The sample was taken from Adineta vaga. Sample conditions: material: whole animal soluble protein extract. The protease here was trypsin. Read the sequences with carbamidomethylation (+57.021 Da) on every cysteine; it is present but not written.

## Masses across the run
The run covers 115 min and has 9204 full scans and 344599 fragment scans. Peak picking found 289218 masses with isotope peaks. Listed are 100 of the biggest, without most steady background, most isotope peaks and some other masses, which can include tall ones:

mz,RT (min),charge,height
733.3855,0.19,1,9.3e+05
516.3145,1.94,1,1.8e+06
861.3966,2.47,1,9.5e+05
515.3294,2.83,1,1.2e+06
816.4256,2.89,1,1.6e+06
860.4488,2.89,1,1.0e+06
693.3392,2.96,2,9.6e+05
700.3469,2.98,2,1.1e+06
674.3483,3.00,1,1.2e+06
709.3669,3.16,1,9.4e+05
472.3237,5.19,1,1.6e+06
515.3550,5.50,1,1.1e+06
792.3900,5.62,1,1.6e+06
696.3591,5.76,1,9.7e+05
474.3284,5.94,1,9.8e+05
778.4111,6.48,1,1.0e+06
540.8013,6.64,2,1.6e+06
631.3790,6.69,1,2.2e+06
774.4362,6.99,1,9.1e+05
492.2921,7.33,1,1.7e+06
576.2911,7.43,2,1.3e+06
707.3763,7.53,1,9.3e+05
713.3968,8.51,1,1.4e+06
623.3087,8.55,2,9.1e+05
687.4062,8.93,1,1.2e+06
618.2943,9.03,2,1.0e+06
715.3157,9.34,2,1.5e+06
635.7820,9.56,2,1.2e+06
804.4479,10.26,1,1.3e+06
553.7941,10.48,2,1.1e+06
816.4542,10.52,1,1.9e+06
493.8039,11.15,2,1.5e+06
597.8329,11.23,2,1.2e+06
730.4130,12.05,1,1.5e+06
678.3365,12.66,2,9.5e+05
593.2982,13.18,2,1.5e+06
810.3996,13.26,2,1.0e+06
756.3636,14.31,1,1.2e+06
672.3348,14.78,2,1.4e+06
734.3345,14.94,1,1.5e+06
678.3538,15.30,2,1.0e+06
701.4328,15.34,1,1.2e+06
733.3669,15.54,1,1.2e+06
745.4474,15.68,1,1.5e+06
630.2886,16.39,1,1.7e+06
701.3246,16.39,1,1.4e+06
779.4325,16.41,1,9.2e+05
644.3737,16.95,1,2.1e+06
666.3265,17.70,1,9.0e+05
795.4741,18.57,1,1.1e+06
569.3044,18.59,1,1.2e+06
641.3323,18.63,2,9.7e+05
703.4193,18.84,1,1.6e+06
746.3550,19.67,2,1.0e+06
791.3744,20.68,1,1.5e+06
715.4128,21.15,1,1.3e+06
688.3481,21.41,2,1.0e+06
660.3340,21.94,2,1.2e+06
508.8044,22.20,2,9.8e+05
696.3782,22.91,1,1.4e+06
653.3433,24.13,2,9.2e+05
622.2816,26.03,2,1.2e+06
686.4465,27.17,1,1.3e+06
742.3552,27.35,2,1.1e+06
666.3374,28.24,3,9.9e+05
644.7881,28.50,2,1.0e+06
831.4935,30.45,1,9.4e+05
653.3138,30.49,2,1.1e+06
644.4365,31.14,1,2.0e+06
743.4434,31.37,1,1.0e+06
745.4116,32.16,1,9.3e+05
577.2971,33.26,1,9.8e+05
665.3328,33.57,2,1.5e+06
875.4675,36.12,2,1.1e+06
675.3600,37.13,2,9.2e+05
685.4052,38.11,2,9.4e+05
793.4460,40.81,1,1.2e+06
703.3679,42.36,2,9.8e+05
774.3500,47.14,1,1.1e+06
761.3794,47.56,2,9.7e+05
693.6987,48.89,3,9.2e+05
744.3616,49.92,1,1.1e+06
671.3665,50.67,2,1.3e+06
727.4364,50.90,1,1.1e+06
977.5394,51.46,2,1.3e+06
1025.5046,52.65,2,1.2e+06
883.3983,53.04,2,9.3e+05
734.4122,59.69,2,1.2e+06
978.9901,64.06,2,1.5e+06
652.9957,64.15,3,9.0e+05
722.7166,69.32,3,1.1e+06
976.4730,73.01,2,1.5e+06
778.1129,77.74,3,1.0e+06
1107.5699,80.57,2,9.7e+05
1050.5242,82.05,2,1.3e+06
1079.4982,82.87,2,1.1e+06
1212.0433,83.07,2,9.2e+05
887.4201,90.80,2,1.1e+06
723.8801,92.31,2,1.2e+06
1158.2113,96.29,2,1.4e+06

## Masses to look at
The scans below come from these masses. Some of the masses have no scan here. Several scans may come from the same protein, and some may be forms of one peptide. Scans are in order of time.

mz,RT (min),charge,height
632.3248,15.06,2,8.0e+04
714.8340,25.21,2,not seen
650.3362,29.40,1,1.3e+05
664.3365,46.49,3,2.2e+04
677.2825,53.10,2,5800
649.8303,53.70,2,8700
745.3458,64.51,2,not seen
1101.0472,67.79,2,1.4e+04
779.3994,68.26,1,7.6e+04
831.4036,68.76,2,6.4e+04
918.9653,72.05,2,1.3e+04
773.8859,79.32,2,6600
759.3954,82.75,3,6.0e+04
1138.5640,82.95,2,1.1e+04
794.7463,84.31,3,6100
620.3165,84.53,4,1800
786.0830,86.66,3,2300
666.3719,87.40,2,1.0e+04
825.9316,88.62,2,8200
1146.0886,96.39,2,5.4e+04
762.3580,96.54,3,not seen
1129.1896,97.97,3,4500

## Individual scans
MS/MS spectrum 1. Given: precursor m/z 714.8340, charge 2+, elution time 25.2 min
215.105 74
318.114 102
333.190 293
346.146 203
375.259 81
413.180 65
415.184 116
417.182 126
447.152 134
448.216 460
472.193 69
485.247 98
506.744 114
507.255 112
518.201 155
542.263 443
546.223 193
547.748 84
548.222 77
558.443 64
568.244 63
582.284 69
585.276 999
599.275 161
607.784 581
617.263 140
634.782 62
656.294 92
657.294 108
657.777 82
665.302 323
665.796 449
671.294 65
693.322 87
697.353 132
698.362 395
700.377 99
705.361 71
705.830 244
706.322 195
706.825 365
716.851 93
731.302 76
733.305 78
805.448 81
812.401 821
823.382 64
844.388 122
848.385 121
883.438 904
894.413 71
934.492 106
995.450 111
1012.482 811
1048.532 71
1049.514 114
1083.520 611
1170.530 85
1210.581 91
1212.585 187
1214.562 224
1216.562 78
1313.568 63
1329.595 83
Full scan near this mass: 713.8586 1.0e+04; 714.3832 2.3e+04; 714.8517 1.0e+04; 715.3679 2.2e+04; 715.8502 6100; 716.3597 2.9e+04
Peptide call: VDMAEANLHDSGR(me)
Estimated confidence: 55%
Alternative assignments: VDMAEANLHD(me)SGR (30%)
The fragments leave the site open.
Protein: Dynamin-like GTPase OPA1, mitochondrial (EDS130_LOCUS10374, A0A813S331, Adineta ricciae)
Peak identities for the leading candidate:
215.105 74 b2
318.114 102 DMA internal
333.190 293 y3
346.146 203 b3
375.259 81 ?
413.180 65 ?
415.184 116 ?
417.182 126 b4
447.152 134 DMAE internal
448.216 460 y4
472.193 69 ?
485.247 98 ?
506.744 114 y9^2+
507.255 112 ?
518.201 155 ?
542.263 443 y10^2+
546.223 193 b5
547.748 84 ?
548.222 77 ?
558.443 64 ?
568.244 63 y5-NH3
582.284 69 ?
585.276 999 y5
599.275 161 y11-NH3^2+
607.784 581 y11^2+
617.263 140 b6
634.782 62 ?
656.294 92 y12-H2O^2+
657.294 108 ?
657.777 82 ?
665.302 323 y12^2+
665.796 449 ?
671.294 65 ?
693.322 87 ?
697.353 132 ?
698.362 395 y6
700.377 99 ?
705.361 71 ?
705.830 244 prec-H2O^2+
706.322 195 prec-NH3^2+
706.825 365 ?
716.851 93 ?
731.302 76 b7
733.305 78 ?
805.448 81 ?
812.401 821 y7
823.382 64 ?
844.388 122 b8
848.385 121 ?
883.438 904 y8
894.413 71 ?
934.492 106 ?
995.450 111 y9-NH3
1012.482 811 y9
1048.532 71 ?
1049.514 114 ?
1083.520 611 y10
1170.530 85 ?
1210.581 91 ?
1212.585 187 ?
1214.562 224 y11
1216.562 78 ?
1313.568 63 ?
1329.595 83 y12

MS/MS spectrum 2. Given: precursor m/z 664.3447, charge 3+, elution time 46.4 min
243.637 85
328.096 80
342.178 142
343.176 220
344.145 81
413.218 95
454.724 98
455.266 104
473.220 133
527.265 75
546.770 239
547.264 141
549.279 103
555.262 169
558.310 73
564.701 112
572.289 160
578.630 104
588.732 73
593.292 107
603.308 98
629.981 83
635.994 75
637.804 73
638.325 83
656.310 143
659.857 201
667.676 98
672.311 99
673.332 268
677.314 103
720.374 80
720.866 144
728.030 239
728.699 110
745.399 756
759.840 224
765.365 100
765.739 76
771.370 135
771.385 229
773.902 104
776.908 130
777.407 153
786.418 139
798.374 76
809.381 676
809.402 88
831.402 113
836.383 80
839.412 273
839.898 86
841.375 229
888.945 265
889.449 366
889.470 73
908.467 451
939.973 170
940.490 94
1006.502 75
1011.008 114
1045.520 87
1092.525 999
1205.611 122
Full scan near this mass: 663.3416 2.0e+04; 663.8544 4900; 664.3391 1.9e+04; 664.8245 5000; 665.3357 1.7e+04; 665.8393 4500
Peptide call: ITVMNNLIPSHVQMHEK
Estimated confidence: 99%
Protein: PIPK domain-containing protein (EDS130_LOCUS27542, A0A814ZJD1, Adineta ricciae)
Peak identities:
243.637 85 ?
328.096 80 ?
342.178 142 NNL internal
343.176 220 ?
344.145 81 ?
413.218 95 y3
454.724 98 y7^2+
455.266 104 ?
473.220 133 MNNL internal
527.265 75 ?
546.770 239 y9^2+
547.264 141 ?
549.279 103 PSHVQ internal
555.262 169 ?
558.310 73 ?
564.701 112 ?
572.289 160 ?
578.630 104 ?
588.732 73 ?
593.292 107 ?
603.308 98 y10^2+
629.981 83 ?
635.994 75 ?
637.804 73 ?
638.325 83 ?
656.310 143 b6-NH3
659.857 201 y11^2+
667.676 98 ?
672.311 99 y5
673.332 268 b6
677.314 103 ?
720.374 80 ?
720.866 144 ?
728.030 239 ?
728.699 110 ?
745.399 756 ?
759.840 224 ?
765.365 100 y13-NH3^2+
765.739 76 ?
771.370 135 ?
771.385 229 y6
773.902 104 y13^2+
776.908 130 ?
777.407 153 ?
786.418 139 b7
798.374 76 ?
809.381 676 ?
809.402 88 ?
831.402 113 ?
836.383 80 ?
839.412 273 y14^2+
839.898 86 ?
841.375 229 ?
888.945 265 y15^2+
889.449 366 y15^2+ iso1
889.470 73 ?
908.467 451 ?
939.973 170 ?
940.490 94 ?
1006.502 75 ?
1011.008 114 ?
1045.520 87 ?
1092.525 999 y9
1205.611 122 y10

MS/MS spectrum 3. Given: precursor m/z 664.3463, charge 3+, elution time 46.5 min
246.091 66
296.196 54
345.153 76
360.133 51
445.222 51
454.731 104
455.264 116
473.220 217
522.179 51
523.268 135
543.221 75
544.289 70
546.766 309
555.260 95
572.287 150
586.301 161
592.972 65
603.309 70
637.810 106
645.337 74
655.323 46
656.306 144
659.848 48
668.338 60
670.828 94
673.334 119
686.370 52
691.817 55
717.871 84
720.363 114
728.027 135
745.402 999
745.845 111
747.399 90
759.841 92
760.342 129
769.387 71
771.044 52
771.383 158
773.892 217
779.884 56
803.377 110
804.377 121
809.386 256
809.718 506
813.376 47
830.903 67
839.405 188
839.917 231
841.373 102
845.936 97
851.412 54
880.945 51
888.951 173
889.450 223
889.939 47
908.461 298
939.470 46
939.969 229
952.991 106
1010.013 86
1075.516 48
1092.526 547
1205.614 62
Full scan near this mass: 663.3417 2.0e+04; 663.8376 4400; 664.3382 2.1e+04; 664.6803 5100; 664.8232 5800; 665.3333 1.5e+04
Same precursor as scan 2 and at about the same time. Recurring here: that scan's y9, y9^2+, y10, y10^2+, y11^2+, y13^2+, y14^2+ and y15^2+.
Peptide call: ITVMNNLIPSHVQMHEK
Estimated confidence: 99%
Protein: PIPK domain-containing protein (EDS130_LOCUS27542, A0A814ZJD1, Adineta ricciae)
Peak identities:
246.091 66 ?
296.196 54 b3-H2O
345.153 76 ?
360.133 51 MNN internal
445.222 51 ?
454.731 104 ?
455.264 116 NNLI internal
473.220 217 MNNL internal
522.179 51 ?
523.268 135 ?
543.221 75 ?
544.289 70 ?
546.766 309 y9^2+
555.260 95 ?
572.287 150 ?
586.301 161 ?
592.972 65 y15^3+
603.309 70 y10^2+
637.810 106 ?
645.337 74 a6
655.323 46 b6-H2O
656.306 144 b6-NH3
659.848 48 y11^2+
668.338 60 ?
670.828 94 ?
673.334 119 b6
686.370 52 ?
691.817 55 ?
717.871 84 ?
720.363 114 ?
728.027 135 ?
745.402 999 ?
745.845 111 ?
747.399 90 ?
759.841 92 ?
760.342 129 ?
769.387 71 b7-NH3
771.044 52 ?
771.383 158 y6
773.892 217 y13^2+
779.884 56 ?
803.377 110 ?
804.377 121 ?
809.386 256 ?
809.718 506 ?
813.376 47 ?
830.903 67 y14-NH3^2+
839.405 188 y14^2+
839.917 231 ?
841.373 102 ?
845.936 97 ?
851.412 54 ?
880.945 51 ?
888.951 173 y15^2+
889.450 223 y15^2+ iso1
889.939 47 ?
908.461 298 ?
939.470 46 y16^2+
939.969 229 ?
952.991 106 ?
1010.013 86 ?
1075.516 48 ?
1092.526 547 y9
1205.614 62 y10

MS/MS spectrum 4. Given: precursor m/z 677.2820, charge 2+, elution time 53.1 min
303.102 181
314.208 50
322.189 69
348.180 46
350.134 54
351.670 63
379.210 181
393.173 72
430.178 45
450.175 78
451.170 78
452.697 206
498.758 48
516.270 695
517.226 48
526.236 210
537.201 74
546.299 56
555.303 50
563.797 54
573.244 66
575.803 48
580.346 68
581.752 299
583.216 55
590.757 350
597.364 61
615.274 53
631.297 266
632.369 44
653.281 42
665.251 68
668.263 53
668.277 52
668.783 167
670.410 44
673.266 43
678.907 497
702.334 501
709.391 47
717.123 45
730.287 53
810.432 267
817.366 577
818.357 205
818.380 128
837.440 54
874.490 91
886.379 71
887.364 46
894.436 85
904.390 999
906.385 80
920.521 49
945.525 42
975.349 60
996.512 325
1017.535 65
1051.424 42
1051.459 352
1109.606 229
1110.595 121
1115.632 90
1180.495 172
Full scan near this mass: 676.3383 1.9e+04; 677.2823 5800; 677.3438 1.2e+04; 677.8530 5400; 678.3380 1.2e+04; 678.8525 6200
Peptide call: (ac)-MEFSDADHGFR
Estimated confidence: 99%
Protein: Exocyst complex component 8 (EDS130_LOCUS19350, A0A816C547, Adineta ricciae)
Peak identities:
303.102 181 b2
314.208 50 ?
322.189 69 y2
348.180 46 ?
350.134 54 FSD internal
351.670 63 y6^2+
379.210 181 y3
393.173 72 ?
430.178 45 ?
450.175 78 b3
451.170 78 ?
452.697 206 y8^2+
498.758 48 ?
516.270 695 y4
517.226 48 y9-H2O^2+
526.236 210 y9^2+
537.201 74 b4
546.299 56 ?
555.303 50 ?
563.797 54 ?
573.244 66 ?
575.803 48 ?
580.346 68 ?
581.752 299 y10-H2O^2+
583.216 55 ?
590.757 350 y10^2+
597.364 61 ?
615.274 53 ?
631.297 266 y5
632.369 44 ?
653.281 42 ?
665.251 68 ?
668.263 53 ?
668.277 52 prec-H2O^2+
668.783 167 ?
670.410 44 ?
673.266 43 ?
678.907 497 ?
702.334 501 y6
709.391 47 ?
717.123 45 ?
730.287 53 ?
810.432 267 ?
817.366 577 y7
818.357 205 ?
818.380 128 ?
837.440 54 ?
874.490 91 ?
886.379 71 y8-H2O
887.364 46 y8-NH3
894.436 85 ?
904.390 999 y8
906.385 80 ?
920.521 49 ?
945.525 42 ?
975.349 60 b8
996.512 325 ?
1017.535 65 ?
1051.424 42 ?
1051.459 352 y9
1109.606 229 ?
1110.595 121 ?
1115.632 90 ?
1180.495 172 y10

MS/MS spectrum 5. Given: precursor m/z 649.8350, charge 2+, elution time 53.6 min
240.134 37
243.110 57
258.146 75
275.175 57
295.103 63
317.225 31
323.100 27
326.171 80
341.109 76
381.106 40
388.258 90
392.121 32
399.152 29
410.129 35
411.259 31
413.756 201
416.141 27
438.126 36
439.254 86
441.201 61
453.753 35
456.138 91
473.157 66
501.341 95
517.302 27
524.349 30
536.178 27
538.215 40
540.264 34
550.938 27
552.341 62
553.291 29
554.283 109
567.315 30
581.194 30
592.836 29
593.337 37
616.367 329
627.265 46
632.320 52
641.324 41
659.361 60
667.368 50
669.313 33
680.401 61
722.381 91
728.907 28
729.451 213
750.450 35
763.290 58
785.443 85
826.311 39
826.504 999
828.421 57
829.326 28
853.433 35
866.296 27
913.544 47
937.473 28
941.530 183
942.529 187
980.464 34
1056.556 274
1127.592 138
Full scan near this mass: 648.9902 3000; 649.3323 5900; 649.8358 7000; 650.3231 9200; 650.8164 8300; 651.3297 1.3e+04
Peptide call: GNADDPIDLIQK
Estimated confidence: 99%
Protein: Dynamin-like GTPase OPA1, mitochondrial (EDS130_LOCUS10374, A0A813S331, Adineta ricciae)
Peak identities:
240.134 37 ?
243.110 57 b3
258.146 75 y2-NH3
275.175 57 y2
295.103 63 ?
317.225 31 ?
323.100 27 ?
326.171 80 DPI internal
341.109 76 b4-NH3
381.106 40 ?
388.258 90 y3
392.121 32 ?
399.152 29 ADDP internal
410.129 35 ?
411.259 31 ?
413.756 201 y7^2+
416.141 27 NADD internal
438.126 36 ?
439.254 86 PIDL internal
441.201 61 DDPI internal
453.753 35 ?
456.138 91 b5-NH3
473.157 66 ?
501.341 95 y4
517.302 27 ?
524.349 30 ?
536.178 27 ?
538.215 40 ?
540.264 34 ?
550.938 27 ?
552.341 62 PIDLI internal
553.291 29 ?
554.283 109 ?
567.315 30 ?
581.194 30 ?
592.836 29 ?
593.337 37 ?
616.367 329 y5
627.265 46 ?
632.320 52 ?
641.324 41 prec-NH3^2+
659.361 60 ?
667.368 50 ?
669.313 33 ?
680.401 61 PIDLIQ internal
722.381 91 ?
728.907 28 ?
729.451 213 y6
750.450 35 ?
763.290 58 ?
785.443 85 ?
826.311 39 ?
826.504 999 y7
828.421 57 ?
829.326 28 ?
853.433 35 ?
866.296 27 ?
913.544 47 ?
937.473 28 ?
941.530 183 y8
942.529 187 y8 iso1
980.464 34 ?
1056.556 274 y9
1127.592 138 y10

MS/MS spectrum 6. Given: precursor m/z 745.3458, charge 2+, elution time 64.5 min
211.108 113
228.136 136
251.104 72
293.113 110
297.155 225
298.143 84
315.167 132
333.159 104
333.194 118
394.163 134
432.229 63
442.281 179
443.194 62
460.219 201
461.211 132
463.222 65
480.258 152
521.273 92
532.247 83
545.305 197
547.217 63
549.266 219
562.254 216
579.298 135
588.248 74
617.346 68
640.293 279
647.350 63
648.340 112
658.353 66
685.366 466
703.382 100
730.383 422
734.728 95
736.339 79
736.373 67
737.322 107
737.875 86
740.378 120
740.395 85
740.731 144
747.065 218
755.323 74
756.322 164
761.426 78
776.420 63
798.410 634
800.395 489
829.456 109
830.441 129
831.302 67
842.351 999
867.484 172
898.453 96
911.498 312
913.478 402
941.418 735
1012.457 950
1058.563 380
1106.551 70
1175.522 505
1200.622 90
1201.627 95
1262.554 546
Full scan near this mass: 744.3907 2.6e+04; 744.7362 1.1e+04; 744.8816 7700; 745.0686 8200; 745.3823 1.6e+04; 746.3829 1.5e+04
Peptide call: NLSYAVSDCFWK
Estimated confidence: 99%
Protein: Dynamin-like GTPase OPA1, mitochondrial (EDS130_LOCUS10374, A0A813S331, Adineta ricciae)
Peak identities:
211.108 113 b2-NH3
228.136 136 b2
251.104 72 SY internal
293.113 110 ?
297.155 225 b3-H2O
298.143 84 b3-NH3
315.167 132 b3
333.159 104 ?
333.194 118 y2
394.163 134 ?
432.229 63 ?
442.281 179 ?
443.194 62 ?
460.219 201 b4-H2O
461.211 132 b4-NH3
463.222 65 ?
480.258 152 y3
521.273 92 a5
532.247 83 b5-NH3
545.305 197 ?
547.217 63 ?
549.266 219 b5
562.254 216 ?
579.298 135 ?
588.248 74 ?
617.346 68 ?
640.293 279 y4
647.350 63 ?
648.340 112 b6
658.353 66 ?
685.366 466 ?
703.382 100 ?
730.383 422 ?
734.728 95 ?
736.339 79 prec-H2O^2+
736.373 67 ?
737.322 107 ?
737.875 86 ?
740.378 120 ?
740.395 85 ?
740.731 144 ?
747.065 218 ?
755.323 74 y5
756.322 164 ?
761.426 78 ?
776.420 63 ?
798.410 634 ?
800.395 489 ?
829.456 109 ?
830.441 129 ?
831.302 67 ?
842.351 999 y6
867.484 172 ?
898.453 96 ?
911.498 312 ?
913.478 402 ?
941.418 735 y7
1012.457 950 y8
1058.563 380 ?
1106.551 70 ?
1175.522 505 y9
1200.622 90 ?
1201.627 95 ?
1262.554 546 y10

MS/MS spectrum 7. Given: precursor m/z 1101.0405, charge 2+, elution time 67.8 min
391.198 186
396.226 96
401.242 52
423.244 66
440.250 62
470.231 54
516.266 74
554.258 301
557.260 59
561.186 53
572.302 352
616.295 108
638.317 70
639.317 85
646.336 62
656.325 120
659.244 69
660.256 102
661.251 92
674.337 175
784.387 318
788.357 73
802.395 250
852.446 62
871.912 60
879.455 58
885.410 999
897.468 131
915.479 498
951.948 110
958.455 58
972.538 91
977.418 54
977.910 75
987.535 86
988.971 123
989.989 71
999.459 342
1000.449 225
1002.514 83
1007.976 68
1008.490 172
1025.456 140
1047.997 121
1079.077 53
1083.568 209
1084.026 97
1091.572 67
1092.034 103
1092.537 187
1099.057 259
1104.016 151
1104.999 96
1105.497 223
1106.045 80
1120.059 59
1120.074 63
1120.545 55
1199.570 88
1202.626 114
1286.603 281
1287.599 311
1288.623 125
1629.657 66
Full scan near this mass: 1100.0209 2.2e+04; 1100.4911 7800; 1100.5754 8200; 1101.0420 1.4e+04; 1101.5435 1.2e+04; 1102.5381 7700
Peptide call: SVLTDGTQISVTNPSFYSER
Estimated confidence: 99%
Protein: PIPK domain-containing protein (EDS130_LOCUS27542, A0A814ZJD1, Adineta ricciae)
Peak identities:
391.198 186 y3
396.226 96 ?
401.242 52 b4
423.244 66 ?
440.250 62 ?
470.231 54 ?
516.266 74 b5
554.258 301 y4
557.260 59 ?
561.186 53 ?
572.302 352 ?
616.295 108 ?
638.317 70 ?
639.317 85 ?
646.336 62 ?
656.325 120 b7-H2O
659.244 69 ?
660.256 102 ?
661.251 92 ?
674.337 175 b7
784.387 318 b8-H2O
788.357 73 y6
802.395 250 b8
852.446 62 ?
871.912 60 ?
879.455 58 ?
885.410 999 y7
897.468 131 b9-H2O
915.479 498 b9
951.948 110 ?
958.455 58 ?
972.538 91 ?
977.418 54 ?
977.910 75 ?
987.535 86 ?
988.971 123 ?
989.989 71 ?
999.459 342 y8
1000.449 225 ?
1002.514 83 b10
1007.976 68 ?
1008.490 172 ?
1025.456 140 ?
1047.997 121 ?
1079.077 53 ?
1083.568 209 b11-H2O
1084.026 97 ?
1091.572 67 ?
1092.034 103 prec-H2O^2+
1092.537 187 prec-NH3^2+
1099.057 259 ?
1104.016 151 ?
1104.999 96 ?
1105.497 223 ?
1106.045 80 ?
1120.059 59 ?
1120.074 63 ?
1120.545 55 ?
1199.570 88 y10
1202.626 114 b12
1286.603 281 y11
1287.599 311 y11 iso1
1288.623 125 ?
1629.657 66 ?

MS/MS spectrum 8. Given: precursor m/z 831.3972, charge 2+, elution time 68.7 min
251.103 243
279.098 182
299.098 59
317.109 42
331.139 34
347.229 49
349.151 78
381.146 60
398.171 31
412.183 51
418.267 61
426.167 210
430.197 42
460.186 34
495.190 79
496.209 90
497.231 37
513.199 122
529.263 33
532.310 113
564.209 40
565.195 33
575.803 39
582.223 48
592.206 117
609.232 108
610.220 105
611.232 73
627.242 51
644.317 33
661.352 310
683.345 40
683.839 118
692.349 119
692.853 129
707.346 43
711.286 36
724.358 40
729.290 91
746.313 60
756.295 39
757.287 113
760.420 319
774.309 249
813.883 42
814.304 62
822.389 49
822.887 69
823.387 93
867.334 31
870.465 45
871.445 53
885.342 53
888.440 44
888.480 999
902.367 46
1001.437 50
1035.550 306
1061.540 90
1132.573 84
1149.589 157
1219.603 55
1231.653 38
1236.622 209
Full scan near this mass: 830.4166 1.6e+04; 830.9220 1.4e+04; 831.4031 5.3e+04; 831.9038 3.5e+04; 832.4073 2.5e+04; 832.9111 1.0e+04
Peptide call: none found
Several fragments fit a peptide of similar m/z: NDSIVAGGGAIEMALSR, 2+, precursor 830.92. Ions: 317.109 b3, 529.263 b5, 1061.540 y11, 1132.573 y12, 1231.653 y13

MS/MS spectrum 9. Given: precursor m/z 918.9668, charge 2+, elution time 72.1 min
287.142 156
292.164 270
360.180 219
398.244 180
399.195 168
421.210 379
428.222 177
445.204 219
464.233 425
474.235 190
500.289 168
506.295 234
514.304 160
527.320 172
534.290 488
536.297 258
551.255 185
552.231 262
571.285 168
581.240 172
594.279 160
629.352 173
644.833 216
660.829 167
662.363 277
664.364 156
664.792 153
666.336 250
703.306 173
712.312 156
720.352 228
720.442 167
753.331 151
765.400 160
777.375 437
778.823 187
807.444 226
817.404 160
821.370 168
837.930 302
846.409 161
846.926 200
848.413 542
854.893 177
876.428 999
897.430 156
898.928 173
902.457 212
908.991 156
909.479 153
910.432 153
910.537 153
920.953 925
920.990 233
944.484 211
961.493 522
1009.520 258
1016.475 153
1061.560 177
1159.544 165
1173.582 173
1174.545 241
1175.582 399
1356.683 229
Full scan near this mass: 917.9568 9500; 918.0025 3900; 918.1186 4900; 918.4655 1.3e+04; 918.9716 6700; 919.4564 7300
Peptide call: YKEIQDALPDISWMK
Estimated confidence: 99%
Protein: Dynamin-like GTPase OPA1, mitochondrial (EDS130_LOCUS10374, A0A813S331, Adineta ricciae)
Peak identities:
287.142 156 ?
292.164 270 b2
360.180 219 ?
398.244 180 ?
399.195 168 ?
421.210 379 b3
428.222 177 ?
445.204 219 ?
464.233 425 y3
474.235 190 ?
500.289 168 ?
506.295 234 a4
514.304 160 ?
527.320 172 ?
534.290 488 b4
536.297 258 ?
551.255 185 y4
552.231 262 ?
571.285 168 ?
581.240 172 ?
594.279 160 ?
629.352 173 ?
644.833 216 ?
660.829 167 ?
662.363 277 b5
664.364 156 ?
664.792 153 ?
666.336 250 ?
703.306 173 ?
712.312 156 ?
720.352 228 ?
720.442 167 ?
753.331 151 ?
765.400 160 ?
777.375 437 b6
778.823 187 ?
807.444 226 ?
817.404 160 ?
821.370 168 ?
837.930 302 ?
846.409 161 ?
846.926 200 ?
848.413 542 b7
854.893 177 ?
876.428 999 y7
897.430 156 ?
898.928 173 ?
902.457 212 ?
908.991 156 ?
909.479 153 ?
910.432 153 ?
910.537 153 ?
920.953 925 ?
920.990 233 ?
944.484 211 b8-NH3
961.493 522 b8
1009.520 258 ?
1016.475 153 ?
1061.560 177 ?
1159.544 165 ?
1173.582 173 b10
1174.545 241 ?
1175.582 399 y10
1356.683 229 b12-NH3

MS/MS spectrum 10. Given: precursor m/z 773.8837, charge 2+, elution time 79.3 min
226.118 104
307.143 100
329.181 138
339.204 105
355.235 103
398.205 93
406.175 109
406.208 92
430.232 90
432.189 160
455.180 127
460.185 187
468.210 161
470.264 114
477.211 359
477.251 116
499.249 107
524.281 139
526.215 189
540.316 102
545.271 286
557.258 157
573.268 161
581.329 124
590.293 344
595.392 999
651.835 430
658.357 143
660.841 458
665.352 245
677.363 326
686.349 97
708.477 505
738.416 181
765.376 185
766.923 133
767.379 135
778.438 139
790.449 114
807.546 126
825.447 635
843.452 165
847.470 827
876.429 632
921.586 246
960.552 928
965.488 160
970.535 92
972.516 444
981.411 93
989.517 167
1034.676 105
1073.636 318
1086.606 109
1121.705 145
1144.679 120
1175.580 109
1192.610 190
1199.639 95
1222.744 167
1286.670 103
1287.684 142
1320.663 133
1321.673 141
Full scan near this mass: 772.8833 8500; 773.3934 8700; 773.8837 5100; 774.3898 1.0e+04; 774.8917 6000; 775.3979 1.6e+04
Peptide call: EIQDALPDISWMK selected as M+1
Estimated confidence: 65%
Protein: Dynamin-like GTPase OPA1, mitochondrial (EDS130_LOCUS10374, A0A813S331, Adineta ricciae), if the peptide is right
Peak identities:
226.118 104 ?
307.143 100 ?
329.181 138 ?
339.204 105 ?
355.235 103 ?
398.205 93 ?
406.175 109 ?
406.208 92 ?
430.232 90 ?
432.189 160 ?
455.180 127 ?
460.185 187 ?
468.210 161 b4-H2O
470.264 114 ?
477.211 359 ?
477.251 116 ?
499.249 107 ?
524.281 139 ?
526.215 189 ?
540.316 102 ?
545.271 286 ?
557.258 157 b5
573.268 161 ?
581.329 124 ?
590.293 344 ?
595.392 999 ?
651.835 430 ?
658.357 143 ?
660.841 458 ?
665.352 245 ?
677.363 326 ?
686.349 97 ?
708.477 505 ?
738.416 181 ?
765.376 185 ?
766.923 133 ?
767.379 135 ?
778.438 139 ?
790.449 114 ?
807.546 126 ?
825.447 635 ?
843.452 165 ?
847.470 827 ?
876.429 632 y7
921.586 246 ?
960.552 928 ?
965.488 160 ?
970.535 92 ?
972.516 444 ?
981.411 93 ?
989.517 167 y8
1034.676 105 ?
1073.636 318 ?
1086.606 109 ?
1121.705 145 ?
1144.679 120 ?
1175.580 109 y10
1192.610 190 ?
1199.639 95 ?
1222.744 167 ?
1286.670 103 ?
1287.684 142 ?
1320.663 133 ?
1321.673 141 ?

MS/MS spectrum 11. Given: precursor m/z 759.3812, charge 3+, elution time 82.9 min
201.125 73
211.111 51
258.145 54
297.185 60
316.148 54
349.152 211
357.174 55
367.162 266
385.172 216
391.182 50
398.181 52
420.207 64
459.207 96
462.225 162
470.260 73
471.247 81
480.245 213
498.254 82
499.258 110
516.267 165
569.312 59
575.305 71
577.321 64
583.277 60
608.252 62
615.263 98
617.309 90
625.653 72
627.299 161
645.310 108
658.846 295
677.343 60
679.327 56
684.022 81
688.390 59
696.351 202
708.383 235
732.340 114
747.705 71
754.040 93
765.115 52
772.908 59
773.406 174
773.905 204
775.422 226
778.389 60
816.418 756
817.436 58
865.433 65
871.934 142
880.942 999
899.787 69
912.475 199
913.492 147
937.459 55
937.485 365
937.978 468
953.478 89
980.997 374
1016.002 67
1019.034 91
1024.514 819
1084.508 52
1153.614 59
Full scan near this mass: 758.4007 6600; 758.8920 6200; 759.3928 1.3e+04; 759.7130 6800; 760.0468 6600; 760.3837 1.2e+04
Peptide call: EVSSLESEVYQLHSLLADEK
Estimated confidence: 99%
Protein: Exocyst complex component 8 (EDS130_LOCUS19350, A0A816C547, Adineta ricciae)
Peak identities:
201.125 73 a2
211.111 51 b2-H2O
258.145 54 y2-H2O
297.185 60 ?
316.148 54 b3
349.152 211 ?
357.174 55 ?
367.162 266 ?
385.172 216 b4-H2O
391.182 50 y3
398.181 52 ?
420.207 64 ?
459.207 96 LESE internal
462.225 162 y4
470.260 73 ?
471.247 81 ?
480.245 213 ?
498.254 82 b5-H2O
499.258 110 ?
516.267 165 b5
569.312 59 ?
575.305 71 y5
577.321 64 y10^2+
583.277 60 ?
608.252 62 ?
615.263 98 ?
617.309 90 ?
625.653 72 ?
627.299 161 b6-H2O
645.310 108 b6
658.846 295 y11^2+
677.343 60 ?
679.327 56 ?
684.022 81 ?
688.390 59 y6
696.351 202 ?
708.383 235 y12^2+
732.340 114 b7
747.705 71 ?
754.040 93 ?
765.115 52 ?
772.908 59 y13^2+
773.406 174 ?
773.905 204 ?
775.422 226 y7
778.389 60 ?
816.418 756 y14^2+
817.436 58 ?
865.433 65 ?
871.934 142 y15-H2O^2+
880.942 999 y15^2+
899.787 69 ?
912.475 199 y8
913.492 147 ?
937.459 55 ?
937.485 365 y16^2+
937.978 468 ?
953.478 89 ?
980.997 374 y17^2+
1016.002 67 y18-NH3^2+
1019.034 91 ?
1024.514 819 y18^2+
1084.508 52 ?
1153.614 59 y10

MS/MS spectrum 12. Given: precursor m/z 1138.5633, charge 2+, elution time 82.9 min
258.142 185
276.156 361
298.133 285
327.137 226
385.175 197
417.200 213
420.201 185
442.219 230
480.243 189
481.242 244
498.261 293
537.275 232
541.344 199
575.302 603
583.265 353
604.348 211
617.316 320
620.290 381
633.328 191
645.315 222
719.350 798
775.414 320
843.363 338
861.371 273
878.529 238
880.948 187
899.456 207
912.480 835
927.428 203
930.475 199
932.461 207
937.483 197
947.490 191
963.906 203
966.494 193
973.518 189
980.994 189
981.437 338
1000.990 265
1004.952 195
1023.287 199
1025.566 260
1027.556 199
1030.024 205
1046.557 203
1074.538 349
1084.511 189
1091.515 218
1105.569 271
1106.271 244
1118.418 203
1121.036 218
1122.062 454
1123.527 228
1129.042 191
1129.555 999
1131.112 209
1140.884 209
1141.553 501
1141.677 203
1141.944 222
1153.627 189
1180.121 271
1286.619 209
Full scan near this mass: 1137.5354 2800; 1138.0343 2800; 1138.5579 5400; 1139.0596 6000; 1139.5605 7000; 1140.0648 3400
Same neutral mass as scan 11, at another charge and at about the same time. The peaks in common include that scan's b6, y5, y7, y8, y10, y15^2+, y16^2+ and y17^2+.
Peptide call: EVSSLESEVYQLHSLLADEK
Estimated confidence: 99%
Protein: Exocyst complex component 8 (EDS130_LOCUS19350, A0A816C547, Adineta ricciae)
Peak identities:
258.142 185 y2-H2O
276.156 361 y2
298.133 285 ?
327.137 226 ?
385.175 197 b4-H2O
417.200 213 SSLE internal
420.201 185 ?
442.219 230 ?
480.243 189 ?
481.242 244 ?
498.261 293 b5-H2O
537.275 232 ?
541.344 199 ?
575.302 603 y5
583.265 353 ?
604.348 211 ?
617.316 320 a6
620.290 381 ?
633.328 191 ?
645.315 222 b6
719.350 798 ?
775.414 320 y7
843.363 338 b8-H2O
861.371 273 b8
878.529 238 ?
880.948 187 y15^2+
899.456 207 b16-NH3^2+
912.480 835 y8
927.428 203 ?
930.475 199 ?
932.461 207 ?
937.483 197 y16^2+
947.490 191 ?
963.906 203 ?
966.494 193 ?
973.518 189 ?
980.994 189 y17^2+
981.437 338 ?
1000.990 265 b18^2+
1004.952 195 ?
1023.287 199 ?
1025.566 260 y9
1027.556 199 ?
1030.024 205 ?
1046.557 203 ?
1074.538 349 ?
1084.511 189 ?
1091.515 218 ?
1105.569 271 ?
1106.271 244 ?
1118.418 203 ?
1121.036 218 ?
1122.062 454 ?
1123.527 228 b10
1129.042 191 ?
1129.555 999 prec-H2O^2+
1131.112 209 ?
1140.884 209 ?
1141.553 501 ?
1141.677 203 ?
1141.944 222 ?
1153.627 189 y10
1180.121 271 ?
1286.619 209 ?

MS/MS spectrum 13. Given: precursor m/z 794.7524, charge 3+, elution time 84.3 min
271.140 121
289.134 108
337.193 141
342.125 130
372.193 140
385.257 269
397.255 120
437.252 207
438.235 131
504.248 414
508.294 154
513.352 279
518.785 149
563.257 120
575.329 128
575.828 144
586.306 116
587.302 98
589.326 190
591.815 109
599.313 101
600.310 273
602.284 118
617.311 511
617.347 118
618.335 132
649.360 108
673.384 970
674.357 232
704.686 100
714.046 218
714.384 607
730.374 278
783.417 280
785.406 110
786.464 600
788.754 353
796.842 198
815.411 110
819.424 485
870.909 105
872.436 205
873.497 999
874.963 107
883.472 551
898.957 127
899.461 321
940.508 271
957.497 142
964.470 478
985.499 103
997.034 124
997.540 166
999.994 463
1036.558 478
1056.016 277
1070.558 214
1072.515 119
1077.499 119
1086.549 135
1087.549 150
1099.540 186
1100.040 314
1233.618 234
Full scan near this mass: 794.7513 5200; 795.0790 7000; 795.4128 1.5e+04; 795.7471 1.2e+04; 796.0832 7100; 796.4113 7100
Peptide call: ELFNIKPDEFLYSICKPLR
Estimated confidence: 99%
Protein: PIPK domain-containing protein (EDS130_LOCUS27542, A0A814ZJD1, Adineta ricciae)
Peak identities:
271.140 121 ?
289.134 108 CK internal
337.193 141 y5^2+
342.125 130 ?
372.193 140 b3-H2O
385.257 269 y3
397.255 120 ?
437.252 207 y7^2+
438.235 131 ?
504.248 414 b4
508.294 154 ?
513.352 279 y4
518.785 149 y8^2+
563.257 120 ?
575.329 128 y9^2+
575.828 144 y9^2+ iso1
586.306 116 ?
587.302 98 ?
589.326 190 ?
591.815 109 ?
599.313 101 b5-H2O
600.310 273 b5-NH3
602.284 118 PDEFL internal
617.311 511 b10^2+
617.347 118 ?
618.335 132 ?
649.360 108 ?
673.384 970 y5
674.357 232 ?
704.686 100 ?
714.046 218 y17^3+
714.384 607 ?
730.374 278 ?
783.417 280 ?
785.406 110 ?
786.464 600 y6
788.754 353 prec-H2O^3+
796.842 198 ?
815.411 110 ?
819.424 485 y13^2+
870.909 105 ?
872.436 205 ?
873.497 999 y7
874.963 107 y14-NH3^2+
883.472 551 y14^2+
898.957 127 ?
899.461 321 ?
940.508 271 ?
957.497 142 b8
964.470 478 ?
985.499 103 ?
997.034 124 y16^2+
997.540 166 y16^2+ iso1
999.994 463 ?
1036.558 478 y8
1056.016 277 ?
1070.558 214 y17^2+
1072.515 119 ?
1077.499 119 ?
1086.549 135 b9
1087.549 150 b9 iso1
1099.540 186 ?
1100.040 314 ?
1233.618 234 b10
Apparently also in the isolation window: TPEQFPSVVTLLAESYNPHVR, 3+, precursor 795.41. Ions: 785.406 y6, 872.436 y7, 985.499 b9, 1072.515 y9

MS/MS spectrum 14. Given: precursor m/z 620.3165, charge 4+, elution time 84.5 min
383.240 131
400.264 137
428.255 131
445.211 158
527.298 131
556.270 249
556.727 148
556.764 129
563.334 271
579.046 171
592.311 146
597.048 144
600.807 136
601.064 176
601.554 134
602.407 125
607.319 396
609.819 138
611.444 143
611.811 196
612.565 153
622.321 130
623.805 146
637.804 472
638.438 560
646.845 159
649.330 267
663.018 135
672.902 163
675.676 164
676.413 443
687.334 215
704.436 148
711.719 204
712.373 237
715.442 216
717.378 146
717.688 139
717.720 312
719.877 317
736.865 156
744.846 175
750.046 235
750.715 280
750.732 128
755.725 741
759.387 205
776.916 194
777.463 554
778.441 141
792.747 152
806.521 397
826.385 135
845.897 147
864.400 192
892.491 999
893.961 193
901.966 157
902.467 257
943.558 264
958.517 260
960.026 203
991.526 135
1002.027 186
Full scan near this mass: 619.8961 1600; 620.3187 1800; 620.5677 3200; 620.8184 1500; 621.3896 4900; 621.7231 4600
Peptide call: NVDFSLNHLFHYVDTLYRPK
Estimated confidence: 99%
Protein: Exocyst complex component 8 (EDS130_LOCUS19350, A0A816C547, Adineta ricciae)
Peak identities:
383.240 131 y3-NH3
400.264 137 y3
428.255 131 ?
445.211 158 ?
527.298 131 ?
556.270 249 ?
556.727 148 ?
556.764 129 ?
563.334 271 y4
579.046 171 ?
592.311 146 ?
597.048 144 ?
600.807 136 ?
601.064 176 ?
601.554 134 ?
602.407 125 ?
607.319 396 ?
609.819 138 ?
611.444 143 ?
611.811 196 ?
612.565 153 ?
622.321 130 ?
623.805 146 ?
637.804 472 ?
638.438 560 ?
646.845 159 ?
649.330 267 ?
663.018 135 ?
672.902 163 ?
675.676 164 ?
676.413 443 y5
687.334 215 ?
704.436 148 ?
711.719 204 ?
712.373 237 ?
715.442 216 ?
717.378 146 y17^3+
717.688 139 ?
717.720 312 ?
719.877 317 y11^2+
736.865 156 ?
744.846 175 ?
750.046 235 ?
750.715 280 ?
750.732 128 ?
755.725 741 y18^3+
759.387 205 ?
776.916 194 ?
777.463 554 y6
778.441 141 ?
792.747 152 ?
806.521 397 ?
826.385 135 ?
845.897 147 ?
864.400 192 ?
892.491 999 y7
893.961 193 ?
901.966 157 y14^2+
902.467 257 y14^2+ iso1
943.558 264 ?
958.517 260 y15^2+
960.026 203 ?
991.526 135 ?
1002.027 186 y16^2+

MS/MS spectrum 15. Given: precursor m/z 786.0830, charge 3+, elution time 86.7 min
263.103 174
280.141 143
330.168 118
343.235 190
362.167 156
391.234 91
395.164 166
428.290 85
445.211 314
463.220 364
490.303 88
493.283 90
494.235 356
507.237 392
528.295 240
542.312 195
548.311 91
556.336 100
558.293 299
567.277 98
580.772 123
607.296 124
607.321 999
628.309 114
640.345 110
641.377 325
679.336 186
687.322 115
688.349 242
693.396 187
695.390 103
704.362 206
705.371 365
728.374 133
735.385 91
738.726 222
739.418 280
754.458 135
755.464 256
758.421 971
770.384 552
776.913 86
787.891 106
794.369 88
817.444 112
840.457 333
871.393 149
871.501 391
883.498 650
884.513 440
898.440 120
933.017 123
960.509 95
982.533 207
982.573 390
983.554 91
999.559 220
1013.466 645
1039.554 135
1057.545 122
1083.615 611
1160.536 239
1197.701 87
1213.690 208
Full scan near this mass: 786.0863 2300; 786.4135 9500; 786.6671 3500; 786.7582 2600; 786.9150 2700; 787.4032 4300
Peptide call: AAHDVLYQDFLTVEIIHFPK
Estimated confidence: 99%
Protein: PIPK domain-containing protein (EDS130_LOCUS27542, A0A814ZJD1, Adineta ricciae)
Peak identities:
263.103 174 DF internal
280.141 143 b3
330.168 118 TVE internal
343.235 190 ?
362.167 156 ?
391.234 91 y3
395.164 166 b4
428.290 85 ?
445.211 314 ?
463.220 364 ?
490.303 88 ?
493.283 90 ?
494.235 356 b5
507.237 392 b9^2+
528.295 240 y4
542.312 195 y9^2+
548.311 91 ?
556.336 100 ?
558.293 299 ?
567.277 98 ?
580.772 123 b10^2+
607.296 124 ?
607.321 999 b6
628.309 114 b11-H2O^2+
640.345 110 ?
641.377 325 y5
679.336 186 ?
687.322 115 ?
688.349 242 ?
693.396 187 ?
695.390 103 ?
704.362 206 ?
705.371 365 ?
728.374 133 b13-H2O^2+
735.385 91 ?
738.726 222 y18^3+
739.418 280 ?
754.458 135 y6
755.464 256 ?
758.421 971 ?
770.384 552 b7
776.913 86 ?
787.891 106 ?
794.369 88 ?
817.444 112 ?
840.457 333 ?
871.393 149 ?
871.501 391 ?
883.498 650 y7
884.513 440 ?
898.440 120 b8
933.017 123 ?
960.509 95 ?
982.533 207 ?
982.573 390 y8
983.554 91 ?
999.559 220 ?
1013.466 645 b9
1039.554 135 ?
1057.545 122 ?
1083.615 611 y9
1160.536 239 b10
1197.701 87 ?
1213.690 208 ?

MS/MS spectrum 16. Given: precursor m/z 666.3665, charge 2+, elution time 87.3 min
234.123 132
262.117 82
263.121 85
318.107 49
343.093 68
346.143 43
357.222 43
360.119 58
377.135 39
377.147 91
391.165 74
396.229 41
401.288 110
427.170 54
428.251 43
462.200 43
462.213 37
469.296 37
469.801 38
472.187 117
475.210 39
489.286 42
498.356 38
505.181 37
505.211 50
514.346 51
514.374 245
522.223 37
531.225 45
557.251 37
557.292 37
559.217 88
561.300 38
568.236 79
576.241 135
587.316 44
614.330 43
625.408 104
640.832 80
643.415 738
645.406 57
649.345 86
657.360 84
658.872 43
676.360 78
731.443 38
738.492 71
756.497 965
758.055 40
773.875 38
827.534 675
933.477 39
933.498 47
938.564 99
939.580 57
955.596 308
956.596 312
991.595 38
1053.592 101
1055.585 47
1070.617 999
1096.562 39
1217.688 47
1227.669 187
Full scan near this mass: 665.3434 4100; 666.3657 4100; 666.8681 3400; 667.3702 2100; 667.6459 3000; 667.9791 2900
Peptide call: NFDQALELILR
Estimated confidence: 99%
Protein: Exocyst complex component 8 (EDS130_LOCUS19350, A0A816C547, Adineta ricciae)
Peak identities:
234.123 132 a2
262.117 82 b2
263.121 85 ?
318.107 49 ?
343.093 68 ?
346.143 43 ?
357.222 43 ?
360.119 58 b3-NH3
377.135 39 ?
377.147 91 b3
391.165 74 FDQ internal
396.229 41 ?
401.288 110 y3
427.170 54 ?
428.251 43 ?
462.200 43 FDQA internal
462.213 37 ?
469.296 37 y8-H2O^2+
469.801 38 y8-H2O^2+ iso1
472.187 117 ?
475.210 39 ?
489.286 42 ?
498.356 38 ?
505.181 37 ?
505.211 50 b4
514.346 51 ?
514.374 245 y4
522.223 37 ?
531.225 45 ?
557.251 37 ?
557.292 37 ?
559.217 88 b5-NH3
561.300 38 ?
568.236 79 ?
576.241 135 b5
587.316 44 ?
614.330 43 ?
625.408 104 y5-H2O
640.832 80 ?
643.415 738 y5
645.406 57 ?
649.345 86 ?
657.360 84 prec-H2O^2+
658.872 43 ?
676.360 78 ?
731.443 38 ?
738.492 71 y6-H2O
756.497 965 y6
758.055 40 ?
773.875 38 ?
827.534 675 y7
933.477 39 ?
933.498 47 ?
938.564 99 y8-NH3
939.580 57 ?
955.596 308 y8
956.596 312 y8 iso1
991.595 38 ?
1053.592 101 y9-NH3
1055.585 47 ?
1070.617 999 y9
1096.562 39 ?
1217.688 47 y10
1227.669 187 ?

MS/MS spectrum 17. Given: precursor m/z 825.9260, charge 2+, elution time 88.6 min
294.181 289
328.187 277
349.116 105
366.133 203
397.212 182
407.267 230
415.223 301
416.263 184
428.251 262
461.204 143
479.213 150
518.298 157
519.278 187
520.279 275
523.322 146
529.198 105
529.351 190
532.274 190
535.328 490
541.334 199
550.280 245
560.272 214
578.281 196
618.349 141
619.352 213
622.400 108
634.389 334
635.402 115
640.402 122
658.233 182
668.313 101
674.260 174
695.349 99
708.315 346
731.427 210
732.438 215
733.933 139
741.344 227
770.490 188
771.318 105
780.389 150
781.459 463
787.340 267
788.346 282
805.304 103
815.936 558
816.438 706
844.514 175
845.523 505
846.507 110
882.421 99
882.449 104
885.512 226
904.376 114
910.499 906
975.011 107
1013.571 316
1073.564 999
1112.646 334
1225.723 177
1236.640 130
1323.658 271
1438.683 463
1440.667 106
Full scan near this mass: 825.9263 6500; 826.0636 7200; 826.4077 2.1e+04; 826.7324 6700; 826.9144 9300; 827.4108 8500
Peptide call: LVDSYYEFVQIFK
Estimated confidence: 90%
Alternative assignments: LVDSYYEFVQLFK (10%)
Leucine and isoleucine cannot be told apart here.
Protein: a variant or close relative of Exocyst complex component 8 (EDS130_LOCUS19350, A0A816C547, Adineta ricciae)
Peak identities for the leading candidate:
294.181 289 y2
328.187 277 b3
349.116 105 ?
366.133 203 ?
397.212 182 b4-H2O
407.267 230 y3
415.223 301 b4
416.263 184 ?
428.251 262 ?
461.204 143 ?
479.213 150 ?
518.298 157 y4-NH3
519.278 187 ?
520.279 275 ?
523.322 146 ?
529.198 105 ?
529.351 190 ?
532.274 190 ?
535.328 490 y4
541.334 199 ?
550.280 245 ?
560.272 214 b5-H2O
578.281 196 b5
618.349 141 ?
619.352 213 ?
622.400 108 ?
634.389 334 y5
635.402 115 ?
640.402 122 ?
658.233 182 ?
668.313 101 ?
674.260 174 ?
695.349 99 ?
708.315 346 ?
731.427 210 ?
732.438 215 ?
733.933 139 ?
741.344 227 b6
770.490 188 ?
771.318 105 ?
780.389 150 ?
781.459 463 y6
787.340 267 ?
788.346 282 ?
805.304 103 ?
815.936 558 ?
816.438 706 ?
844.514 175 ?
845.523 505 ?
846.507 110 ?
882.421 99 ?
882.449 104 ?
885.512 226 ?
904.376 114 ?
910.499 906 y7
975.011 107 ?
1013.571 316 ?
1073.564 999 y8
1112.646 334 ?
1225.723 177 ?
1236.640 130 y9
1323.658 271 y10
1438.683 463 y11
1440.667 106 ?

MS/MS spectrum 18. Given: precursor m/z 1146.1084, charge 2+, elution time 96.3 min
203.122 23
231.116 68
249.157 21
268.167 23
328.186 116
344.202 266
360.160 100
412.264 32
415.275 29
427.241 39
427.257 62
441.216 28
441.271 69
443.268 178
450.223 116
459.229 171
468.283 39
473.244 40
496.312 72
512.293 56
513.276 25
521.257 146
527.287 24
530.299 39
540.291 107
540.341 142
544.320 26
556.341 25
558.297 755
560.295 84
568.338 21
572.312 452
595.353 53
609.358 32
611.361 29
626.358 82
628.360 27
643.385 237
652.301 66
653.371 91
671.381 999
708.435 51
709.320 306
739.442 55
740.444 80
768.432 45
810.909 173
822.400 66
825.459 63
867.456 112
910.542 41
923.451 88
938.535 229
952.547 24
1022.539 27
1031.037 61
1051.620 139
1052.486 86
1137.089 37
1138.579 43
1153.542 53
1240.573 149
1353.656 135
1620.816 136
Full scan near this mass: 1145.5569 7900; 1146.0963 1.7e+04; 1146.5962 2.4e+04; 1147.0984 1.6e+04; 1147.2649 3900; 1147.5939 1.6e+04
Peptide call: MVLVDLPGIISTETIGMASDTK
Estimated confidence: 50%
Alternative assignments: MVLVDLPGIISTETLGMASDTK (50%)
Leucine and isoleucine cannot be told apart here.
Protein: Dynamin-like GTPase OPA1, mitochondrial (EDS130_LOCUS10374, A0A813S331, Adineta ricciae)
Peak identities for the leading candidate:
203.122 23 a2
231.116 68 b2
249.157 21 ?
268.167 23 LPG internal
328.186 116 LVD internal
344.202 266 b3
360.160 100 ?
412.264 32 ?
415.275 29 a4
427.241 39 ?
427.257 62 VLVD internal
441.216 28 ?
441.271 69 LVDL internal
443.268 178 b4
450.223 116 y4
459.229 171 ?
468.283 39 PGIIS internal
473.244 40 ?
496.312 72 ?
512.293 56 ?
513.276 25 ?
521.257 146 y5
527.287 24 ?
530.299 39 a5
540.291 107 b5-H2O
540.341 142 ?
544.320 26 ?
556.341 25 ?
558.297 755 b5
560.295 84 ?
568.338 21 ?
572.312 452 ?
595.353 53 ?
609.358 32 ?
611.361 29 ?
626.358 82 ?
628.360 27 ?
643.385 237 a6
652.301 66 y6
653.371 91 b6-H2O
671.381 999 b6
708.435 51 ?
709.320 306 y7
739.442 55 ?
740.444 80 ?
768.432 45 b7
810.909 173 y16^2+
822.400 66 y8
825.459 63 b8
867.456 112 y17^2+
910.542 41 a9
923.451 88 y9
938.535 229 b9
952.547 24 ?
1022.539 27 y20-NH3^2+
1031.037 61 y20^2+
1051.620 139 b10
1052.486 86 y10
1137.089 37 prec-H2O^2+
1138.579 43 ?
1153.542 53 y11
1240.573 149 y12
1353.656 135 y13
1620.816 136 y16

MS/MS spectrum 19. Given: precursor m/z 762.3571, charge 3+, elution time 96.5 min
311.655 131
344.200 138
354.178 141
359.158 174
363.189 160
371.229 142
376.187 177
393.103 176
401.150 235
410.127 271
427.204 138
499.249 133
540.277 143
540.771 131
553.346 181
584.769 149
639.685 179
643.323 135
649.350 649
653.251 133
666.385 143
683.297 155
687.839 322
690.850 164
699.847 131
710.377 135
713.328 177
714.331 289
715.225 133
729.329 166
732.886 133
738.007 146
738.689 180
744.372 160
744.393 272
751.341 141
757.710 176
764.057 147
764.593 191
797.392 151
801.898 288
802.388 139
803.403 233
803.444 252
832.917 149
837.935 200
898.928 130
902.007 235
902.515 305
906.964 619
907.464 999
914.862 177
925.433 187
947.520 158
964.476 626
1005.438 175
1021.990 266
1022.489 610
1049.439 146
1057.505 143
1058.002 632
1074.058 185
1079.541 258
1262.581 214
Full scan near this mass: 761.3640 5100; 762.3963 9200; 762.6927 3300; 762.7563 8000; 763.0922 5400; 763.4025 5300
Peptide call: GNADDPIDLIQKYEEDFFR
Estimated confidence: 90%
Protein: Dynamin-like GTPase OPA1, mitochondrial (EDS130_LOCUS10374, A0A813S331, Adineta ricciae)
Peak identities:
311.655 131 ?
344.200 138 ?
354.178 141 ?
359.158 174 ?
363.189 160 ?
371.229 142 ?
376.187 177 ?
393.103 176 ?
401.150 235 ?
410.127 271 ?
427.204 138 ?
499.249 133 ?
540.277 143 ?
540.771 131 ?
553.346 181 ?
584.769 149 ?
639.685 179 ?
643.323 135 ?
649.350 649 ?
653.251 133 ?
666.385 143 ?
683.297 155 b7
687.839 322 y10^2+
690.850 164 ?
699.847 131 ?
710.377 135 ?
713.328 177 y5
714.331 289 ?
715.225 133 ?
729.329 166 ?
732.886 133 ?
738.007 146 ?
738.689 180 ?
744.372 160 y11^2+
744.393 272 ?
751.341 141 ?
757.710 176 ?
764.057 147 ?
764.593 191 ?
797.392 151 ?
801.898 288 y12^2+
802.388 139 ?
803.403 233 ?
803.444 252 ?
832.917 149 ?
837.935 200 ?
898.928 130 ?
902.007 235 ?
902.515 305 ?
906.964 619 y14^2+
907.464 999 y14^2+ iso1
914.862 177 ?
925.433 187 ?
947.520 158 ?
964.476 626 y15^2+
1005.438 175 y7
1021.990 266 y16^2+
1022.489 610 y16^2+ iso1
1049.439 146 ?
1057.505 143 y17^2+
1058.002 632 ?
1074.058 185 ?
1079.541 258 ?
1262.581 214 ?

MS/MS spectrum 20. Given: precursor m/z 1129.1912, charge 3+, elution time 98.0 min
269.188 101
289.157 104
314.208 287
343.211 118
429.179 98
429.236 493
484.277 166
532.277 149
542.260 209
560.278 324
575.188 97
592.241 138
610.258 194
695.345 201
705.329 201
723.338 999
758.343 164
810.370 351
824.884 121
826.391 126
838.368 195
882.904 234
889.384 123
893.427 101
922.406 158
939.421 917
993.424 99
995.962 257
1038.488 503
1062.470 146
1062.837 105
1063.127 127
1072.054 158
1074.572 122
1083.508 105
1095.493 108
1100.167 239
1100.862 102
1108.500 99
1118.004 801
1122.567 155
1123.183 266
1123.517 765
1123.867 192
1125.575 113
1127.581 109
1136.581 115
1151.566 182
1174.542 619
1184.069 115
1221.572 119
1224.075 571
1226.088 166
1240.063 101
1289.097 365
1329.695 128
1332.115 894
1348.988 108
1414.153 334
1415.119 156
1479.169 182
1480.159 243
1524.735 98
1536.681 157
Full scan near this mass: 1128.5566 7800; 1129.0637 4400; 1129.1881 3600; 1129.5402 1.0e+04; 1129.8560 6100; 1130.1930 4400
Peptide call: SLIDMYSEVLDELNDYDTNYNIQDHLPR
Estimated confidence: 80%
Alternative assignments: SLIDMYSEVLDELNEYDTNYNVQDHLPR (10%)
More than one sequence is compatible with the scan.
Protein: Dynamin-like GTPase OPA1, mitochondrial (EDS130_LOCUS10374, A0A813S331, Adineta ricciae), if the peptide is right
Peak identities for the leading candidate:
269.188 101 ?
289.157 104 ?
314.208 287 b3
343.211 118 ?
429.179 98 ?
429.236 493 b4
484.277 166 ?
532.277 149 a5
542.260 209 b5-H2O
560.278 324 b5
575.188 97 ?
592.241 138 ?
610.258 194 ?
695.345 201 a6
705.329 201 b6-H2O
723.338 999 b6
758.343 164 ?
810.370 351 b7
824.884 121 y13^2+
826.391 126 ?
838.368 195 ?
882.904 234 ?
889.384 123 ?
893.427 101 ?
922.406 158 ?
939.421 917 b8
993.424 99 ?
995.962 257 y16^2+
1038.488 503 b9
1062.470 146 ?
1062.837 105 ?
1063.127 127 ?
1072.054 158 ?
1074.572 122 ?
1083.508 105 ?
1095.493 108 ?
1100.167 239 ?
1100.862 102 ?
1108.500 99 ?
1118.004 801 y18^2+
1122.567 155 ?
1123.183 266 prec-H2O^3+
1123.517 765 prec-NH3^3+
1123.867 192 ?
1125.575 113 ?
1127.581 109 ?
1136.581 115 ?
1151.566 182 b10
1174.542 619 y19^2+
1184.069 115 ?
1221.572 119 ?
1224.075 571 y20^2+
1226.088 166 ?
1240.063 101 ?
1289.097 365 ?
1329.695 128 ?
1332.115 894 y22^2+
1348.988 108 ?
1414.153 334 ?
1415.119 156 ?
1479.169 182 y24^2+
1480.159 243 ?
1524.735 98 ?
1536.681 157 y25^2+

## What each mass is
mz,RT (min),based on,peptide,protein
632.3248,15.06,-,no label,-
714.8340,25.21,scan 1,VDMAEANLHDSGR(me) (site uncertain),"Dynamin-like GTPase OPA1, mitochondrial (A0A813S331)"
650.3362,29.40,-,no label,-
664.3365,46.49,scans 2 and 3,ITVMNNLIPSHVQMHEK,PIPK domain-containing protein (A0A814ZJD1)
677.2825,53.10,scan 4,(ac)-MEFSDADHGFR,Exocyst complex component 8 (A0A816C547)
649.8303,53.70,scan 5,GNADDPIDLIQK,"Dynamin-like GTPase OPA1, mitochondrial (A0A813S331)"
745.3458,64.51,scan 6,NLSYAVSDCFWK,"Dynamin-like GTPase OPA1, mitochondrial (A0A813S331)"
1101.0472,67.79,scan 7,SVLTDGTQISVTNPSFYSER,PIPK domain-containing protein (A0A814ZJD1)
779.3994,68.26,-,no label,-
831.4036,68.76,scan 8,no label,-
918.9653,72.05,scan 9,YKEIQDALPDISWMK,"Dynamin-like GTPase OPA1, mitochondrial (A0A813S331)"
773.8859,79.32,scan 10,EIQDALPDISWMK selected as M+1 (uncertain),"Dynamin-like GTPase OPA1, mitochondrial (A0A813S331), if the peptide is right"
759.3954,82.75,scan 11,EVSSLESEVYQLHSLLADEK,Exocyst complex component 8 (A0A816C547)
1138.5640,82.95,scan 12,EVSSLESEVYQLHSLLADEK,Exocyst complex component 8 (A0A816C547)
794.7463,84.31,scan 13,ELFNIKPDEFLYSICKPLR,PIPK domain-containing protein (A0A814ZJD1)
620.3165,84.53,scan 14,NVDFSLNHLFHYVDTLYRPK,Exocyst complex component 8 (A0A816C547)
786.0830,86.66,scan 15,AAHDVLYQDFLTVEIIHFPK,PIPK domain-containing protein (A0A814ZJD1)
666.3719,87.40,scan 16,NFDQALELILR,Exocyst complex component 8 (A0A816C547)
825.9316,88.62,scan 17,LVDSYYEFVQIFK,a variant or close relative of Exocyst complex component 8 (A0A816C547)
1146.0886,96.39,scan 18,MVLVDLPGIISTETIGMASDTK (I or L uncertain),"Dynamin-like GTPase OPA1, mitochondrial (A0A813S331)"
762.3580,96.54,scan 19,GNADDPIDLIQKYEEDFFR,"Dynamin-like GTPase OPA1, mitochondrial (A0A813S331)"
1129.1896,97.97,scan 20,SLIDMYSEVLDELNDYDTNYNIQDHLPR (uncertain),"Dynamin-like GTPase OPA1, mitochondrial (A0A813S331), if the peptide is right"

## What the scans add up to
- Scans 1, 5, 6, 9, 18 and 19: 6 peptides of Dynamin-like GTPase OPA1, mitochondrial (EDS130_LOCUS10374, A0A813S331, Adineta ricciae). These scans cover residues 29-43, 326-347, 401-413, 438-456 and 475-486 of its 903 residues. Scans 10 and 20 may belong here too.
- Scans 2, 3, 7, 13 and 15: 4 peptides of PIPK domain-containing protein (EDS130_LOCUS27542, A0A814ZJD1, Adineta ricciae). These scans cover residues 71-90, 119-137, 207-223 and 392-411 of its 1336 residues.
- Scans 4, 11, 12, 14, 16 and 17: 5 peptides of Exocyst complex component 8 (EDS130_LOCUS19350, A0A816C547, Adineta ricciae) or of its close relatives.